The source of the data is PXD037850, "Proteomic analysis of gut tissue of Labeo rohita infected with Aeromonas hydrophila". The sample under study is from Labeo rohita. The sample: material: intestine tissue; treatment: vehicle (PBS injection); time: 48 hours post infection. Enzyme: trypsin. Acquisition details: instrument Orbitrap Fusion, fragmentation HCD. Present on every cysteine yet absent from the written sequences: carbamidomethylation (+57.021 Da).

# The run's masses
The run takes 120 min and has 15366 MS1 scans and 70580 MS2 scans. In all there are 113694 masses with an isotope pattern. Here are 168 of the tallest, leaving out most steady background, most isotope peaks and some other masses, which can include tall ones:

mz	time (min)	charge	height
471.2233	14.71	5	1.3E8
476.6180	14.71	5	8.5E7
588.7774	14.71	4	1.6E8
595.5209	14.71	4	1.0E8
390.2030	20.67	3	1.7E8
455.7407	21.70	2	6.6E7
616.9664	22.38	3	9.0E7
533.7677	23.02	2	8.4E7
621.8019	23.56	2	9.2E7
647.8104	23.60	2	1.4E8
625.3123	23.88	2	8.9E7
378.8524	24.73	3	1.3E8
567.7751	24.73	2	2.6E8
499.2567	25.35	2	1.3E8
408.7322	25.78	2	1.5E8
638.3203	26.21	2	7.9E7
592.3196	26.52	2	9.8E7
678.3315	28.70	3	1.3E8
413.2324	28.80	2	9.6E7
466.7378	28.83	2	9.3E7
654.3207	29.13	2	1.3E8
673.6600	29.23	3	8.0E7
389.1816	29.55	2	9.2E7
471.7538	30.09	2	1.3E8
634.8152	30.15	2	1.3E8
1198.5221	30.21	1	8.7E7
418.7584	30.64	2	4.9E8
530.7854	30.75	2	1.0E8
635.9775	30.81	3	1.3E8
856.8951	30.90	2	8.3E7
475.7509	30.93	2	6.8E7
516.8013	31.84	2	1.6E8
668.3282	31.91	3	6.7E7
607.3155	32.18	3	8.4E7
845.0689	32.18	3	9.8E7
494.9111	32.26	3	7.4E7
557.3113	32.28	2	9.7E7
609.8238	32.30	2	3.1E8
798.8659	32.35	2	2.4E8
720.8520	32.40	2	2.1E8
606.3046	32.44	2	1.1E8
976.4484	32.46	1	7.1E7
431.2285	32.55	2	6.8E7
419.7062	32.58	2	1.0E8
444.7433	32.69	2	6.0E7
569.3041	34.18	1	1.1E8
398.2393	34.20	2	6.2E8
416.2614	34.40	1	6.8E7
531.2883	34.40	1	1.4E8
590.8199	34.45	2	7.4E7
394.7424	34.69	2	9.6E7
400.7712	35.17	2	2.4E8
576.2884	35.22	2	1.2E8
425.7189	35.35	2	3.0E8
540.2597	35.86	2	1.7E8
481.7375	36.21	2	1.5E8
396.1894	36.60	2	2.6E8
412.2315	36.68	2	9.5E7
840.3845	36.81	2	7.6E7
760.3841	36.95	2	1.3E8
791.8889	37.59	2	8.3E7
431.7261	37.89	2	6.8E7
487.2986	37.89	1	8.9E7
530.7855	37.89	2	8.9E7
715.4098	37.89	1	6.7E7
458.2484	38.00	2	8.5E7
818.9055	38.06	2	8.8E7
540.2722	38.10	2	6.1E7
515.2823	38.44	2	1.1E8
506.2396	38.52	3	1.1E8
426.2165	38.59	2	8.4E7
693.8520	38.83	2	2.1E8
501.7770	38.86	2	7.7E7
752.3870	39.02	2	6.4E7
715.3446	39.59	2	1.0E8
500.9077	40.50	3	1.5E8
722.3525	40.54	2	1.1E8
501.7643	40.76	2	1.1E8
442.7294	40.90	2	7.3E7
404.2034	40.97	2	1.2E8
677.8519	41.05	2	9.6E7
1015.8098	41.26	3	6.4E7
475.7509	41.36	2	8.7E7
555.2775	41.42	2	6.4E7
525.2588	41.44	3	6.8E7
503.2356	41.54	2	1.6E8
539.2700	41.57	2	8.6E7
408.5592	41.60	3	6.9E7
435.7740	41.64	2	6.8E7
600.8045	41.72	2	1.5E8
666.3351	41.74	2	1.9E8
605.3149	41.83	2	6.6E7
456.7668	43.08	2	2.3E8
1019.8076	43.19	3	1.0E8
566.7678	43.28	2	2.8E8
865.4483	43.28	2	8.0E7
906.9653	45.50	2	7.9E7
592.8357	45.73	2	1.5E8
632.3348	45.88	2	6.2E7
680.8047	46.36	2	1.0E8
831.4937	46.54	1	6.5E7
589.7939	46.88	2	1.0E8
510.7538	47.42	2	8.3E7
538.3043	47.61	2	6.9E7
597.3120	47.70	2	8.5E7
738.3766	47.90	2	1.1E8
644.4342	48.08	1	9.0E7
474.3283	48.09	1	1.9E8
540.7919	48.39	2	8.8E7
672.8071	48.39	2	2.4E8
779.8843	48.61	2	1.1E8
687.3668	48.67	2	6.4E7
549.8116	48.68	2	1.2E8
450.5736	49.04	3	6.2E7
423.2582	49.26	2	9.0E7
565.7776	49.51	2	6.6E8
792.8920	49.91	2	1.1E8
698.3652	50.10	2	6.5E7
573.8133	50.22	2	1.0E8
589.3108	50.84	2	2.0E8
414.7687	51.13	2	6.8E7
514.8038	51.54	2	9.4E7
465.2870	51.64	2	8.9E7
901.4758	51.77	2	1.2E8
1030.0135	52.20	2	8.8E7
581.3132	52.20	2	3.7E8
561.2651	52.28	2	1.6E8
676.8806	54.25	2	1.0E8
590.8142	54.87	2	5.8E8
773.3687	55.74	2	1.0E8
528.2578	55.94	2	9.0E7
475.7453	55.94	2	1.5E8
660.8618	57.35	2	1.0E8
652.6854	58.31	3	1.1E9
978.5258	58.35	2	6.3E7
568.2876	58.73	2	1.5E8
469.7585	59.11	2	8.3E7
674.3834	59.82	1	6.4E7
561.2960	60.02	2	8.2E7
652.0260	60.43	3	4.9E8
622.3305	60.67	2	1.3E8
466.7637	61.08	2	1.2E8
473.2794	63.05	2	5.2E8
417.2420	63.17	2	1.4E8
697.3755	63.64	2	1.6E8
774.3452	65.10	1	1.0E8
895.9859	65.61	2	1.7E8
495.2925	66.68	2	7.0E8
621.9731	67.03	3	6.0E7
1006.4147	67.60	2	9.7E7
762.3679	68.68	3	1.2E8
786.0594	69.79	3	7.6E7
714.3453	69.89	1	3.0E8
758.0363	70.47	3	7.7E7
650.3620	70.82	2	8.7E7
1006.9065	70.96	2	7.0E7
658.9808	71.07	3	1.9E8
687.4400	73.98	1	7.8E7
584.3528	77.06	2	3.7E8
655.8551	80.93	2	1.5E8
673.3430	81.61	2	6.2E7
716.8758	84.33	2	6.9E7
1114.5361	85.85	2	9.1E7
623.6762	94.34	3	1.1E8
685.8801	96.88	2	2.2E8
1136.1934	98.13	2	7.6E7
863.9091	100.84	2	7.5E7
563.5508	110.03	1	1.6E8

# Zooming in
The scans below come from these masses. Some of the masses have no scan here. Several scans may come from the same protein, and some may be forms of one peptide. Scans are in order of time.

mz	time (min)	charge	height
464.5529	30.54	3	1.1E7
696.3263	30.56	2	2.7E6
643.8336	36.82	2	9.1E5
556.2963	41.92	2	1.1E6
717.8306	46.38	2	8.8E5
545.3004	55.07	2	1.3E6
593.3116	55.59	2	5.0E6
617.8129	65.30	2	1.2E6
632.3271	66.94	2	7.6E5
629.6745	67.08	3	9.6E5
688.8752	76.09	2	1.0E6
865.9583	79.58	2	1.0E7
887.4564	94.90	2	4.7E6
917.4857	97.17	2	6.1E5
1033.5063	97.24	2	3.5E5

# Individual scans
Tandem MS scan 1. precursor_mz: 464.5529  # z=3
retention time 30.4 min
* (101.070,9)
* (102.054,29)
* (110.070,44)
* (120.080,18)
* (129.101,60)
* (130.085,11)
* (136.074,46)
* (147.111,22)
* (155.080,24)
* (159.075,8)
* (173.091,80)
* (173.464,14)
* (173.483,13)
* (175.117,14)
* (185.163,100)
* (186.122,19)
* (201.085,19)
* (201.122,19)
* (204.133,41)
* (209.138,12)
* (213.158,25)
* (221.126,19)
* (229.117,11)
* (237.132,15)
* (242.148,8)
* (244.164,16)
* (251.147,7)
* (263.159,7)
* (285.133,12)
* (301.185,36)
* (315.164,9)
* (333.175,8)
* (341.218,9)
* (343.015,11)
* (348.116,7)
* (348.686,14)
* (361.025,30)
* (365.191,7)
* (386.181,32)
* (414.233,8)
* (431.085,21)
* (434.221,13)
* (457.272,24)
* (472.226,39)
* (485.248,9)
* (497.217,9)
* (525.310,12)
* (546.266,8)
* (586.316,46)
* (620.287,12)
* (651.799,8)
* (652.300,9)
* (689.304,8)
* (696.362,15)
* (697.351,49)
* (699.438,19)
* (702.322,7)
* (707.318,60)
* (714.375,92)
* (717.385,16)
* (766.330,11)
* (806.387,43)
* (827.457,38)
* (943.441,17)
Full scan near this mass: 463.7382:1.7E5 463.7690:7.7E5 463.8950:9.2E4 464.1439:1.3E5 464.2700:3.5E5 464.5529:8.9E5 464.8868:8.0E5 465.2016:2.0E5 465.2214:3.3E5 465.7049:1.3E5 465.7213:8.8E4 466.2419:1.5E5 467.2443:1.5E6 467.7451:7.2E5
Match: AETFHVSGETEGK
Posterior probability: 99%
Alternative assignments: none found
Labelled peaks: a(2) at 173.09 | y(1)-H2O at 129.10 | y(7) at 707.32 | H immonium at 110.07 | y(8) at 806.39 | y(2) at 204.13 | y(9)^2 at 472.23 | internal TFH at 386.18 | E immonium at 102.05 | y(1) at 147.11 | y(2)-H2O at 186.12 | b(2) at 201.09 | F immonium at 120.08 | y(9) at 943.44 | y(4) at 434.22 | y(6) at 620.29 | y(1)-NH3 at 130.09 | y(3)-H2O at 315.16 | internal TFHV at 485.25 | y(12)-H2O^2+i at 652.30 | y(12)-H2O^2 at 651.80 | y(7)-H2O at 689.30 | y(3) at 333.18

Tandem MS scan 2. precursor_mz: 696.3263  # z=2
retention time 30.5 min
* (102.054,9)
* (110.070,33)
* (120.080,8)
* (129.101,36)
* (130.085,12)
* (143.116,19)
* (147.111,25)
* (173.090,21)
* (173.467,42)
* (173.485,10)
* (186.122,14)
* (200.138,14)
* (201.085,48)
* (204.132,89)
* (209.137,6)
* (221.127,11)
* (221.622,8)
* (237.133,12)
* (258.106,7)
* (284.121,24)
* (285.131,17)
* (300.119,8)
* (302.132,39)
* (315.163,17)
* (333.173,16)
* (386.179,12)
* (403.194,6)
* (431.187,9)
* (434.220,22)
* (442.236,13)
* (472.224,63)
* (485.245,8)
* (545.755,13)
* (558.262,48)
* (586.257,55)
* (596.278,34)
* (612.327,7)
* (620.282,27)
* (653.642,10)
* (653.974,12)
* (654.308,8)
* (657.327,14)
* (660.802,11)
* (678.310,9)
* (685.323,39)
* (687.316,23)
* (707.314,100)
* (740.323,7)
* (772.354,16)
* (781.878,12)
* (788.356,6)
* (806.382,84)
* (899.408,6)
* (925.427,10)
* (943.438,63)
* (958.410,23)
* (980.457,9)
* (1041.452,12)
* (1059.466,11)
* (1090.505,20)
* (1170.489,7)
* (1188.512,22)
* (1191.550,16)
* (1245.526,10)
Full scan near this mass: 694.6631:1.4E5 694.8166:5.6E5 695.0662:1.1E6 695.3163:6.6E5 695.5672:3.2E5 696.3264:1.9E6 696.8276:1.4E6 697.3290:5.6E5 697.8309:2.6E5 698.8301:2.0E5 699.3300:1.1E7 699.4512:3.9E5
Same neutral mass as scan 1, at another charge and at about the same time. Recurring here: that scan's y(2), y(3), y(4), y(6), y(7), y(8), y(9) and y(9)^2.
Match: AETFHVSGETEGK
Posterior probability: 99%
Alternative assignments: none found
Labelled peaks: y(7) at 707.31 | y(2) at 204.13 | y(8) at 806.38 | y(9) at 943.44 | y(9)^2 at 472.22 | b(5) at 586.26 | a(5) at 558.26 | b(2) at 201.09 | b(3) at 302.13 | b(6) at 685.32 | y(1)-H2O at 129.10 | y(11)^2 at 596.28 | H immonium at 110.07 | y(6) at 620.28 | y(1) at 147.11 | b(3)-H2O at 284.12 | precursor-H2O^2 at 687.32 | b(9) at 958.41 | b(11) at 1188.51 | y(4) at 434.22 | a(2) at 173.09 | y(10) at 1090.51 | y(3)-H2O at 315.16 | internal FH at 285.13 | y(3) at 333.17 | y(11) at 1191.55 | b(7) at 772.35 | a(6) at 657.33 | y(2)-H2O at 186.12 | y(10)^2 at 545.76 | internal HV at 237.13 | b(10)-H2O at 1041.45 | y(1)-NH3 at 130.09 | internal TFH at 386.18 | b(10) at 1059.47 | y(12)^2 at 660.80 | b(12) at 1245.53 | y(9)-H2O at 925.43 | E immonium at 102.05 | b(4)-H2O at 431.19 | F immonium at 120.08 | internal TFHV at 485.25 | b(11)-H2O at 1170.49 | internal HV-CO at 209.14

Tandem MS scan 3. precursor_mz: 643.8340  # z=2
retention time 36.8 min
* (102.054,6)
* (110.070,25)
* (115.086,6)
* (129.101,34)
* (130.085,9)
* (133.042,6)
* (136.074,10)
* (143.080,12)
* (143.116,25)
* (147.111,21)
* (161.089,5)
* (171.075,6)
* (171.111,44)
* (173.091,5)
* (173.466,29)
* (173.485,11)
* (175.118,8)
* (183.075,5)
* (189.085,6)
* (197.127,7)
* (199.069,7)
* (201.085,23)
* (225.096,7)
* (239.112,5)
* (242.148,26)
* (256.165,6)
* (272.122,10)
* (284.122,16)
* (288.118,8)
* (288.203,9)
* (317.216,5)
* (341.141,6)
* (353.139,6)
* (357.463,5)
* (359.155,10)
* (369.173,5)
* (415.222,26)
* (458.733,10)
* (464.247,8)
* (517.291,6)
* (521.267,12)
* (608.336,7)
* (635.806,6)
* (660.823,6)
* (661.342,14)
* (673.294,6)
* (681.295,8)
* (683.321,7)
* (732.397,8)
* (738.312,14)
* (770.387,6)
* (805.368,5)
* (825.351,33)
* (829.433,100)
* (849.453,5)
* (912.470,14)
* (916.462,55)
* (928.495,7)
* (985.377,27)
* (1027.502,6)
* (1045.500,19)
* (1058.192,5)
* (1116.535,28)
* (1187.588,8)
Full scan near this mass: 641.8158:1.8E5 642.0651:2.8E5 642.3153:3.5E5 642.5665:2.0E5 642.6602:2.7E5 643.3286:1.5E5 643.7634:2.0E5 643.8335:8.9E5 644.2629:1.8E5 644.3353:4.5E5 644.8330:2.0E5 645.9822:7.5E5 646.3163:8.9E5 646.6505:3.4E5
Match: VAAESPAGSAEGLK
Posterior probability: 99%
Alternative assignments: none found
Labelled peaks: y(9) at 829.43 | y(10) at 916.46 | b(2) at 171.11 | y(1)-H2O at 129.10 | y(12) at 1116.54 | y(9)^2 at 415.22 | b(3) at 242.15 | a(2) at 143.12 | internal AE at 201.09 | y(1) at 147.11 | y(11) at 1045.50 | y(7) at 661.34 | internal AA at 143.08 | y(10)^2 at 458.73 | internal AAES at 359.16 | internal AAE at 272.12 | y(1)-NH3 at 130.09 | y(13) at 1187.59 | internal AES at 288.12 | y(8) at 732.40 | b(8) at 683.32 | internal AA-CO at 115.09 | y(5) at 517.29 | E immonium at 102.05 | y(11)-H2O at 1027.50 | internal AE-H2O at 183.08 | internal AE-CO at 173.09 | y(3) at 317.22

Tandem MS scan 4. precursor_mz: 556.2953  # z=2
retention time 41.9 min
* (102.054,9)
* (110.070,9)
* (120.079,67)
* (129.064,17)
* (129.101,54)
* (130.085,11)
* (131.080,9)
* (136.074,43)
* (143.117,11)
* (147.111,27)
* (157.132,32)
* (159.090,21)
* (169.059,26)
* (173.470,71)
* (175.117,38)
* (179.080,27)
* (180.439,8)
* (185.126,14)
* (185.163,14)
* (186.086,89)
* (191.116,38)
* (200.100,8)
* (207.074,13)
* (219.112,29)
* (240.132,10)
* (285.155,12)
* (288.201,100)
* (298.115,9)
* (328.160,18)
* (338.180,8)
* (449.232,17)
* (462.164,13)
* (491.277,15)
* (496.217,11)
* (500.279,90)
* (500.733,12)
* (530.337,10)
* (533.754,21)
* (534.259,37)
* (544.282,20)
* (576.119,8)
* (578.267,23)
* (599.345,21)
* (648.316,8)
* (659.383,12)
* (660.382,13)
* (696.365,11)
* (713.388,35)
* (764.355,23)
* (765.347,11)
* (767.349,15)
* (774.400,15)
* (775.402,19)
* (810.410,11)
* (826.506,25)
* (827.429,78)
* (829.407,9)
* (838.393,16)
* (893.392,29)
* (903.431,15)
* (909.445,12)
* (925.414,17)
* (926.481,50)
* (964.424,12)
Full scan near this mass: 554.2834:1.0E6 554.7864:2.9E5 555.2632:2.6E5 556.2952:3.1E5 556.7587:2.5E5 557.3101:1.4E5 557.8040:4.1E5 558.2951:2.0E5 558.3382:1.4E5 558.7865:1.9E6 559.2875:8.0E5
Match: GQVNNVPDLR
Posterior probability: 99%
Alternative assignments: none found
Labelled peaks: y(2) at 288.20 | y(4) at 500.28 | b(2) at 186.09 | y(7) at 827.43 | y(1) at 175.12 | y(6) at 713.39 | b(2)-NH3 at 169.06 | y(5) at 599.35 | internal VNN at 328.16 | b(3) at 285.16 | y(7)-NH3 at 810.41 | y(6)-NH3 at 696.37

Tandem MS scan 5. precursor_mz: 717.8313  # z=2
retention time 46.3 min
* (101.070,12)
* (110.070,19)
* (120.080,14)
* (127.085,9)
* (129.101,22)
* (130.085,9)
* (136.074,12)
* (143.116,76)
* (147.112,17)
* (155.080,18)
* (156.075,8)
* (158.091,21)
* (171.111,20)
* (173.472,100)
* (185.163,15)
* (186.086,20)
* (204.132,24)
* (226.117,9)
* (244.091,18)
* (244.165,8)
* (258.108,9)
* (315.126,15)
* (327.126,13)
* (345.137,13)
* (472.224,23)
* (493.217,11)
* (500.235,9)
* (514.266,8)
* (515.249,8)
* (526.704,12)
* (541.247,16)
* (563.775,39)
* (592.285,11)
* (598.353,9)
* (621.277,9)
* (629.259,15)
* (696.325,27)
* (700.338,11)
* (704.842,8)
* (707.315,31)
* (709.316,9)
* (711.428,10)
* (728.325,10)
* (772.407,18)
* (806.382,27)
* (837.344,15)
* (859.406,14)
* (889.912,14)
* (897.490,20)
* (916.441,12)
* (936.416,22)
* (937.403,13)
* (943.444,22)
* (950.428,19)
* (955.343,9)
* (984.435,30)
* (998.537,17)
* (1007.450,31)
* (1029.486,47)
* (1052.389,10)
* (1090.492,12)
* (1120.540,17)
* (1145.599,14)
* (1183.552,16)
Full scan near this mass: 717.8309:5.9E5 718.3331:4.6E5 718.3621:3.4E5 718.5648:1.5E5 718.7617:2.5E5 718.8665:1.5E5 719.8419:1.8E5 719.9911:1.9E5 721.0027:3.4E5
Against scan 2, the neutral mass is about 43.01 Da heavier. Recurring here: that scan's y(1), y(2), y(7), y(8), y(9) and y(9)^2. Shifted by that mass: scan 2's b(2) to 244.09, b(3) to 345.14, b(5) to 629.26, b(6) to 728.33.
Match: [+43.0058]-AETFHVSGETEGK
Posterior probability: 85%
Alternative assignments: other, 15%
Labelled peaks: y(7) at 707.32 | y(8) at 806.38 | y(2) at 204.13 | y(9)^2 at 472.22 | y(9) at 943.44 | y(1)-H2O at 129.10 | H immonium at 110.07 | b(2) at 244.09 | y(1) at 147.11 | b(5) at 629.26 | F immonium at 120.08 | b(3) at 345.14 | b(3)-H2O at 327.13 | a(6) at 700.34 | b(6) at 728.33 | y(1)-NH3 at 130.09

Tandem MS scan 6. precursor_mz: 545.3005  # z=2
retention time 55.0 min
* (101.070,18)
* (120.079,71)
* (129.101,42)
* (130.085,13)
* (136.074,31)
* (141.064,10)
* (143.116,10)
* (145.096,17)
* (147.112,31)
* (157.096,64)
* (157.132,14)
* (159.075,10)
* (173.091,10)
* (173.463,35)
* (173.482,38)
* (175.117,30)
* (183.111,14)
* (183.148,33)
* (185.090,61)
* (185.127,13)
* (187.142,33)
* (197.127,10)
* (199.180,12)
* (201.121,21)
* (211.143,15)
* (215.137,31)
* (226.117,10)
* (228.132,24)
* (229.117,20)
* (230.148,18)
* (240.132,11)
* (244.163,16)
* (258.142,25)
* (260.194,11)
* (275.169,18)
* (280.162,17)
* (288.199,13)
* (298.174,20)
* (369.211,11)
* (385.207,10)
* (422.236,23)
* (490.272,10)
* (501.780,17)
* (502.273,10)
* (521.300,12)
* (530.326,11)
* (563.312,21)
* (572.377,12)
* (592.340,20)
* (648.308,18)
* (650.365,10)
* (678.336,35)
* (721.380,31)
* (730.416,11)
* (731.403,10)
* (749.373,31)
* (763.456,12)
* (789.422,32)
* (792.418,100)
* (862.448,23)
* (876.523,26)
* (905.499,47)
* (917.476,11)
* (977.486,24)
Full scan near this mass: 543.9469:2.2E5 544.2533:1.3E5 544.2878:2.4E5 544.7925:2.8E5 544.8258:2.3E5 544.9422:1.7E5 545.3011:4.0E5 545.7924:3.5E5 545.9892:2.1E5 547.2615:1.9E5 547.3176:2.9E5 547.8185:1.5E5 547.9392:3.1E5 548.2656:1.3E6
Match: SPIAEAVFQK
Posterior probability: 99%
Alternative assignments: none found
Labelled peaks: y(7) at 792.42 | F immonium at 120.08 | a(2) at 157.10 | b(2) at 185.09 | y(8) at 905.50 | y(1)-H2O at 129.10 | y(1) at 147.11 | y(6) at 721.38 | y(2)-NH3 at 258.14 | y(3) at 422.24 | y(5) at 592.34 | b(3) at 298.17 | y(2) at 275.17 | Q immonium at 101.07 | y(9)^2 at 501.78 | b(3)-H2O at 280.16 | y(1)-NH3 at 130.09 | y(4) at 521.30 | b(4) at 369.21 | internal IAEA at 385.21

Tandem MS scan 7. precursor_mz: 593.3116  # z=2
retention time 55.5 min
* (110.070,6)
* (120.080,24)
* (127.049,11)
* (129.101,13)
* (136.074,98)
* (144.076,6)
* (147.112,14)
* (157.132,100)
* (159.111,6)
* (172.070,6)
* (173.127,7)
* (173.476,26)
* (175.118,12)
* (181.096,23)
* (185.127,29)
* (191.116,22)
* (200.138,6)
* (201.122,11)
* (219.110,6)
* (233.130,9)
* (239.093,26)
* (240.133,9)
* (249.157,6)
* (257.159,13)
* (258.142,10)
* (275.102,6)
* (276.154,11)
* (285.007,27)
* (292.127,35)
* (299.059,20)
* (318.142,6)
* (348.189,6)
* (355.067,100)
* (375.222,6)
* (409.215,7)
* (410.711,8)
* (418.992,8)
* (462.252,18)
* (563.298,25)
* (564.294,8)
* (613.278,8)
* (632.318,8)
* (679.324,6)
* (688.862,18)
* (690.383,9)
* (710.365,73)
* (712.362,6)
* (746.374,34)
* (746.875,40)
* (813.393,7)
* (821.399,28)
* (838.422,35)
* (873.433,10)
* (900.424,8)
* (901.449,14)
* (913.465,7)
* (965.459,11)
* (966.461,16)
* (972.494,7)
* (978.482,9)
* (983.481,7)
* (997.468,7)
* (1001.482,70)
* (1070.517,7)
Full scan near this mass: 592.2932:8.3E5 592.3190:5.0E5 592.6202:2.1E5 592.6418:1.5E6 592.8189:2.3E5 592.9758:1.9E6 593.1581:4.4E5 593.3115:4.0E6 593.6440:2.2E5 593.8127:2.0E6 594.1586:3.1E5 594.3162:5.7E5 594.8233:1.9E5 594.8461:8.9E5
Match: AIYQFTSVEK
Posterior probability: 99%
Alternative assignments: none found
Labelled peaks: a(2) at 157.13 | Y immonium at 136.07 | y(6) at 710.37 | y(8) at 1001.48 | internal YQ at 292.13 | y(7) at 838.42 | b(2) at 185.13 | y(7)-NH3 at 821.40 | y(5) at 563.30 | F immonium at 120.08 | y(4) at 462.25 | y(1) at 147.11 | y(1)-H2O at 129.10 | y(2) at 276.15 | y(2)-H2O at 258.14 | y(7)-H2O^2 at 410.71 | y(8)-H2O at 983.48 | y(3) at 375.22 | b(3) at 348.19

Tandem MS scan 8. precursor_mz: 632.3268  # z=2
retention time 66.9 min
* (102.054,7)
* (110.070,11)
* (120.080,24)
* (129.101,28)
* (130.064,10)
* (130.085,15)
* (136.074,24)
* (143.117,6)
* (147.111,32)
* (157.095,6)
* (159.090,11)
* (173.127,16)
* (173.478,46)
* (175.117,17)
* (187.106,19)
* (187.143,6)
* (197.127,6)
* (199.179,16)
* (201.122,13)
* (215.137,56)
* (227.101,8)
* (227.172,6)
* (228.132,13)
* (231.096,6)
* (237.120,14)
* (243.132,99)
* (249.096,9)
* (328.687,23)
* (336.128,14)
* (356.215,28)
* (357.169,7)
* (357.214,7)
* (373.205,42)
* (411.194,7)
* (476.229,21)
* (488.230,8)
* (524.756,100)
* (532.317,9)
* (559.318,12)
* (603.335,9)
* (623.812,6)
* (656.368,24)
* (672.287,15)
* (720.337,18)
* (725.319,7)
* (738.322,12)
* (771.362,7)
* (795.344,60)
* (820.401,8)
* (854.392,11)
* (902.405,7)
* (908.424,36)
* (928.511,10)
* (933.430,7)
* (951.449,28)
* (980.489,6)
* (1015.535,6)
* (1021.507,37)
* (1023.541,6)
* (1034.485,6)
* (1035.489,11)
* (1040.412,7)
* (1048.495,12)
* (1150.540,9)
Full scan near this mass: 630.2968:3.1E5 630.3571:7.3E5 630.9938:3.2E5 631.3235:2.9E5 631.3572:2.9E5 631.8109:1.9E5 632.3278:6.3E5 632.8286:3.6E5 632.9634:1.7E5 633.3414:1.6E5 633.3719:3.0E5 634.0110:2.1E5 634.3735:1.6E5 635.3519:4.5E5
Match: IELLGSYDPEK
Posterior probability: 99%
Alternative assignments: none found
Labelled peaks: b(2) at 243.13 | y(7) at 795.34 | a(2) at 215.14 | y(3) at 373.21 | y(9) at 1021.51 | y(8) at 908.42 | y(1) at 147.11 | b(3) at 356.22 | y(1)-H2O at 129.10 | Y immonium at 136.07 | y(1)-NH3 at 130.09 | y(6) at 738.32 | y(10) at 1150.54 | y(4) at 488.23 | E immonium at 102.05 | precursor-NH3^2 at 623.81

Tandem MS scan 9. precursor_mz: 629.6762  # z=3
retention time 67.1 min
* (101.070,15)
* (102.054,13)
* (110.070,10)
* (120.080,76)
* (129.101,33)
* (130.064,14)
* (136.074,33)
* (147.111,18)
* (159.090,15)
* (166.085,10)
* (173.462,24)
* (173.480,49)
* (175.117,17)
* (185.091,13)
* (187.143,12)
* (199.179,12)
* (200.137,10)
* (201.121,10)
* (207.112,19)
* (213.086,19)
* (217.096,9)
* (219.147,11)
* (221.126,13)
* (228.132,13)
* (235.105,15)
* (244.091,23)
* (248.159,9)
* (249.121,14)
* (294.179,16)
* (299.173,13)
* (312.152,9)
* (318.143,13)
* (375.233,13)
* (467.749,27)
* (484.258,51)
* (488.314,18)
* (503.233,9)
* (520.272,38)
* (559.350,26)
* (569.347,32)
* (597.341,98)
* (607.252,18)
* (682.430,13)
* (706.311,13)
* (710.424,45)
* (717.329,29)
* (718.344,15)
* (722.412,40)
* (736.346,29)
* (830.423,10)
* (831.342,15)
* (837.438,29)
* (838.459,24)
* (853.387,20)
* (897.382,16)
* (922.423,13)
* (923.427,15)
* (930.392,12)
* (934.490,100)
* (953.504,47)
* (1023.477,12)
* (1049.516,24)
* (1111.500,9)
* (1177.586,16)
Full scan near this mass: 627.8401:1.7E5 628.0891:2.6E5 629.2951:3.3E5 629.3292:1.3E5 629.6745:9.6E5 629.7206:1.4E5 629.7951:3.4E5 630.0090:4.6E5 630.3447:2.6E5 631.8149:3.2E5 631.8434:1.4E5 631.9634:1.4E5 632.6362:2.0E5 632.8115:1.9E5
Match: RNVNLLQDPDYALTVR
Posterior probability: 99%
Alternative assignments: none found
Labelled peaks: y(8) at 934.49 | b(5) at 597.34 | b(4) at 484.26 | b(8) at 953.50 | b(6) at 710.42 | y(6) at 722.41 | Y immonium at 136.07 | a(5) at 569.35 | y(7) at 837.44 | y(8)^2 at 467.75 | y(5) at 559.35 | y(9) at 1049.52 | internal QD at 244.09 | internal DP at 213.09 | internal YA-CO at 207.11 | y(4) at 488.31 | y(1) at 175.12 | Q immonium at 101.07 | internal YA at 235.11 | a(6) at 682.43 | b(5)^2 at 299.17 | internal DP-CO at 185.09 | y(3) at 375.23 | internal NL at 228.13 | internal NL-CO at 200.14 | internal TV at 201.12

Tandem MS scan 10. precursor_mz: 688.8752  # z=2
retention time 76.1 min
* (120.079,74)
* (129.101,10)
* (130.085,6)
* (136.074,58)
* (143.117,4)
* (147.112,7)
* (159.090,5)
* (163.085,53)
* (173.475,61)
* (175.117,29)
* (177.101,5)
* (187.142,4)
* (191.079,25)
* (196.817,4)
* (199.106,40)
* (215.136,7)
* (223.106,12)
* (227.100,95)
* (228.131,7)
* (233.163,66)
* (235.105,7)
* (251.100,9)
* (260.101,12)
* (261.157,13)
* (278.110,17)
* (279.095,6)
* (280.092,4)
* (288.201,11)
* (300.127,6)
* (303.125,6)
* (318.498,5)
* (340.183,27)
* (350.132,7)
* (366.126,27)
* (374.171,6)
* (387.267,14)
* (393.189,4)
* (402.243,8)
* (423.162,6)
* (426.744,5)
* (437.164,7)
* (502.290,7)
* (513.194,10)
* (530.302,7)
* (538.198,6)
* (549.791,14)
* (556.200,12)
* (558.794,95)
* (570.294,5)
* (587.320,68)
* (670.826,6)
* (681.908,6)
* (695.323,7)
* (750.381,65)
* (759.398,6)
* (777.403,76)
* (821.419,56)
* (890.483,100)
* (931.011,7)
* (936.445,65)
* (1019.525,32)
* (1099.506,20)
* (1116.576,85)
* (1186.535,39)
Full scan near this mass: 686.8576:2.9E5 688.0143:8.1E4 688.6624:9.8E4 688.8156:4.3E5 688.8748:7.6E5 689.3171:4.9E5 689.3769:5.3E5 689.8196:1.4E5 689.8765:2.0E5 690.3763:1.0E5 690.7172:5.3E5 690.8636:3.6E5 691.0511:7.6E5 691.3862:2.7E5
Match: FIPELSTSDVLR
Posterior probability: 99%
Alternative assignments: none found
Labelled peaks: y(8) at 890.48 | y(10)^2 at 558.79 | y(10) at 1116.58 | y(7) at 777.40 | F immonium at 120.08 | a(2) at 233.16 | y(9) at 1019.53 | y(1) at 175.12 | internal IPE at 340.18 | y(10)-H2O^2 at 549.79 | y(3) at 387.27 | b(2) at 261.16 | y(2) at 288.20 | y(4) at 502.29 | y(7)-H2O at 759.40

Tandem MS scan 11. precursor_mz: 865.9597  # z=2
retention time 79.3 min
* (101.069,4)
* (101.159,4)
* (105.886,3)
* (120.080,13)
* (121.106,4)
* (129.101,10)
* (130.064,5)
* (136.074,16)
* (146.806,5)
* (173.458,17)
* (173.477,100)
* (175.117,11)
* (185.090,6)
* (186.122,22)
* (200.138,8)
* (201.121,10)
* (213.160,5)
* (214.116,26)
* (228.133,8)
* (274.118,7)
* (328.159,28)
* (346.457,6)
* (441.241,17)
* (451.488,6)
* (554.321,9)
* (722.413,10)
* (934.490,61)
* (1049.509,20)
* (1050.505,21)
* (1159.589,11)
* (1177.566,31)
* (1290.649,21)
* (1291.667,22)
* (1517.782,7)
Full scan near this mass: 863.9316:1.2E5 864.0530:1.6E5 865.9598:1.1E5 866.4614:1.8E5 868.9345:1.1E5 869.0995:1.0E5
Against scan 9, this peptide measures about 156.10 Da lighter. The peaks in common include that scan's y(1), y(6), y(8) and y(9). Shifted by that mass: scan 9's b(4) to 328.16 (b(3) here), b(5) to 441.24 (b(4) here), b(6) to 554.32 (b(5) here).
Match: NVNLLQDPDYALTVR
Posterior probability: 99%
Alternative assignments: none found
Labelled peaks: y(8) at 934.49 | y(10) at 1177.57 | b(3) at 328.16 | b(2) at 214.12 | a(2) at 186.12 | y(9)+i at 1050.51 | y(11) at 1290.65 | y(9) at 1049.51 | b(4) at 441.24 | Y immonium at 136.07 | y(1) at 175.12 | y(6) at 722.41 | internal TV at 201.12 | b(5) at 554.32 | internal NL at 228.13 | internal NL-CO at 200.14 | y(13) at 1517.78 | Q immonium at 101.07

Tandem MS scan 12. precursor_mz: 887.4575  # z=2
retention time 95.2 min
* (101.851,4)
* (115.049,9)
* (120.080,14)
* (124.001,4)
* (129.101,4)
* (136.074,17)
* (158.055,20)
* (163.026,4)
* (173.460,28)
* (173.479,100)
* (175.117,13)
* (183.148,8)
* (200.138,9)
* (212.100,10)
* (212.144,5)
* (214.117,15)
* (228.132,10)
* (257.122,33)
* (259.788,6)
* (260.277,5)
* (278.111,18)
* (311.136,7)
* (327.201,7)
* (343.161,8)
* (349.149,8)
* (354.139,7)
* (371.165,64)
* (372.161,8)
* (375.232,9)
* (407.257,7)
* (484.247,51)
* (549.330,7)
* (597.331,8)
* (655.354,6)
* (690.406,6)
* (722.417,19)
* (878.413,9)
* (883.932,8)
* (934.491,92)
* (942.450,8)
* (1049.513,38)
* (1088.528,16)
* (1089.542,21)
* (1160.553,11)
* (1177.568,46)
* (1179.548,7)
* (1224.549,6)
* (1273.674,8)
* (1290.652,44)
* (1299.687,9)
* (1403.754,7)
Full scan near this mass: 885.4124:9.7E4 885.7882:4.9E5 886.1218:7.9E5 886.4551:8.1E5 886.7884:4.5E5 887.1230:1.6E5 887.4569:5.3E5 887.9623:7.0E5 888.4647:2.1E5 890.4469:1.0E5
Against scan 11, the neutral mass is about 43.00 Da heavier. Recurring here: that scan's y(1), y(6), y(8), y(9), y(10) and y(11). Shifted by that mass: that scan's b(3) to 371.17, b(4) to 484.25.
Match: [+43.0058]-NVNLLQDPDYALTVR
Posterior probability: 90%
Alternative assignments: none found
Labelled peaks: y(8) at 934.49 | b(3) at 371.17 | b(4) at 484.25 | y(10) at 1177.57 | y(11) at 1290.65 | y(9) at 1049.51 | b(2) at 257.12 | b(1) at 158.06 | y(6) at 722.42 | Y immonium at 136.07 | internal VN at 214.12 | y(1) at 175.12 | y(10)-NH3 at 1160.55 | internal NL at 228.13 | y(3) at 375.23 | internal NL-CO at 200.14 | b(5) at 597.33 | b(3)-NH3 at 354.14 | internal VNL at 327.20

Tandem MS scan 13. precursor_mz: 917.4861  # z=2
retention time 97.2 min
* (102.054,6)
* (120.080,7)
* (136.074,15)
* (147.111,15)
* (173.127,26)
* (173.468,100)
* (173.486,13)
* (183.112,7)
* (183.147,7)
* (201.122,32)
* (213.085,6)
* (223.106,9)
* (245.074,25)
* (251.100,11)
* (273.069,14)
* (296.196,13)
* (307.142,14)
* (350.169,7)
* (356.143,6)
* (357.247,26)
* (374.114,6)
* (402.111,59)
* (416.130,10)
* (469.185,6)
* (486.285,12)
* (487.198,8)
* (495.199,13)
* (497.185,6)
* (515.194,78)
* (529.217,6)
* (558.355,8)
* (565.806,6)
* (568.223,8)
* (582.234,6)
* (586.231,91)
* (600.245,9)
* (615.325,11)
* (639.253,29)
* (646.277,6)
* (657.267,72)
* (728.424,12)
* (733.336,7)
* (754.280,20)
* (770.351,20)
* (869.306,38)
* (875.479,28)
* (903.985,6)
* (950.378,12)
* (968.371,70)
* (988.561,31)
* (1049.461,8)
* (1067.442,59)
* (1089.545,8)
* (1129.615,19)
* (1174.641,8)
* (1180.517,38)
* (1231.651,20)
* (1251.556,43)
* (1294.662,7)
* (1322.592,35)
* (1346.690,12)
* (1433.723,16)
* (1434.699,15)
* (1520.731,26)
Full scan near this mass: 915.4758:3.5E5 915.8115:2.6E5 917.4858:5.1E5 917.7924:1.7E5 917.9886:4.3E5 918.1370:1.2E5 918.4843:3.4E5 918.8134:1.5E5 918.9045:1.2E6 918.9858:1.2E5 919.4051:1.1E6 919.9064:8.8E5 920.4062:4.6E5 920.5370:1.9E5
Match: ISISSDGWLFLEEPLK
Posterior probability: 99%
Alternative assignments: none found
Labelled peaks: b(2) at 201.12 | y(8) at 988.56 | y(7) at 875.48 | a(2) at 173.13 | y(3) at 357.25 | y(10) at 1231.65 | y(12) at 1433.72 | y(1) at 147.11 | b(3)-H2O at 296.20 | y(4) at 486.29 | y(11) at 1346.69 | y(5) at 615.33 | y(9) at 1174.64 | b(2)-H2O at 183.11 | F immonium at 120.08 | internal EEP at 356.14 | E immonium at 102.05

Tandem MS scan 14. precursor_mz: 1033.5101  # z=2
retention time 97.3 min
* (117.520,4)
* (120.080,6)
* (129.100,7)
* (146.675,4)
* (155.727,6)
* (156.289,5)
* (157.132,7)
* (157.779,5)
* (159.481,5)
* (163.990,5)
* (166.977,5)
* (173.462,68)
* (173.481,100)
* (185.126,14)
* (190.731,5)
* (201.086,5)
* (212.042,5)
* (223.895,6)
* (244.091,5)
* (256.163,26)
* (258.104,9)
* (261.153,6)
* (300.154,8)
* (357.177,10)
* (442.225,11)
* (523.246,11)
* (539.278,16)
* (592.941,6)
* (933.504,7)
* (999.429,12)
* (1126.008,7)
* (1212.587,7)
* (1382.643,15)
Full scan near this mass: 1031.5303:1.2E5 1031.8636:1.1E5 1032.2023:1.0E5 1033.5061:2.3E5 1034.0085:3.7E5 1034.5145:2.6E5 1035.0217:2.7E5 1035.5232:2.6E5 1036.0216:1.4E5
Match: ALALDAEGNLVDDFVFDGGK
Posterior probability: 90%
Alternative assignments: none found
Labelled peaks: b(3) at 256.16 | y(13) at 1382.64 | b(2) at 185.13 | y(9) at 999.43 | y(5) at 523.25 | internal NLVD at 442.23 | internal AEG at 258.10 | internal ALD at 300.15 | y(1)-H2O at 129.10 | a(2) at 157.13 | y(3) at 261.15 | F immonium at 120.08

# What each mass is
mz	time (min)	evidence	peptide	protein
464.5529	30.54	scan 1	AETFHVSGETEGK	Cadherin-17 (A0ABQ8LZ38)
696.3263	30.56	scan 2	AETFHVSGETEGK	Cadherin-17 (A0ABQ8LZ38)
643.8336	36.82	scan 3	VAAESPAGSAEGLK	L-2-hydroxyglutarate dehydrogenase, mitochondrial (A0ABQ8M5N9)
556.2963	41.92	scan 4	GQVNNVPDLR	L-2-hydroxyglutarate dehydrogenase, mitochondrial (A0ABQ8M5N9)
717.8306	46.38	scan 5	[+43.0058]-AETFHVSGETEGK	Cadherin-17 (A0ABQ8LZ38)
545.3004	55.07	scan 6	SPIAEAVFQK	Low molecular weight phosphotyrosine protein phosphatase (A0A498LQP8)
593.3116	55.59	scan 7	AIYQFTSVEK	Cadherin-17 (A0ABQ8LZ38)
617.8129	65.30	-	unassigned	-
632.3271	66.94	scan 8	IELLGSYDPEK	Low molecular weight phosphotyrosine protein phosphatase (A0A498LQP8)
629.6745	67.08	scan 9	RNVNLLQDPDYALTVR	Cadherin-17 (A0ABQ8LZ38)
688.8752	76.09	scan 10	FIPELSTSDVLR	L-2-hydroxyglutarate dehydrogenase, mitochondrial (A0ABQ8M5N9)
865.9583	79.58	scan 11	NVNLLQDPDYALTVR	Cadherin-17 (A0ABQ8LZ38)
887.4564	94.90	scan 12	[+43.0058]-NVNLLQDPDYALTVR	Cadherin-17 (A0ABQ8LZ38)
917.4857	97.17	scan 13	ISISSDGWLFLEEPLK	Cadherin-17 (A0ABQ8LZ38)
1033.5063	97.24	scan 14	ALALDAEGNLVDDFVFDGGK	L-2-hydroxyglutarate dehydrogenase, mitochondrial (A0ABQ8M5N9)

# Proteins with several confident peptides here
- Scans 1, 2, 5, 7, 9, 11, 12 and 13: 5 peptides of Cadherin-17 (H4Q32_017559, A0ABQ8LZ38). These scans cover residues 44-82 and 247-262 of its 854 residues.
- Scans 3, 4, 10 and 14: 4 peptides of L-2-hydroxyglutarate dehydrogenase, mitochondrial (H4Q32_009440, A0ABQ8M5N9). These scans cover residues 141-150, 227-240, 391-402 and 409-428 of its 466 residues.
- Scans 6 and 8: 2 peptides of Low molecular weight phosphotyrosine protein phosphatase (ROHU_031155, A0A498LQP8). These scans cover residues 20-29 and 152-162 of its 196 residues.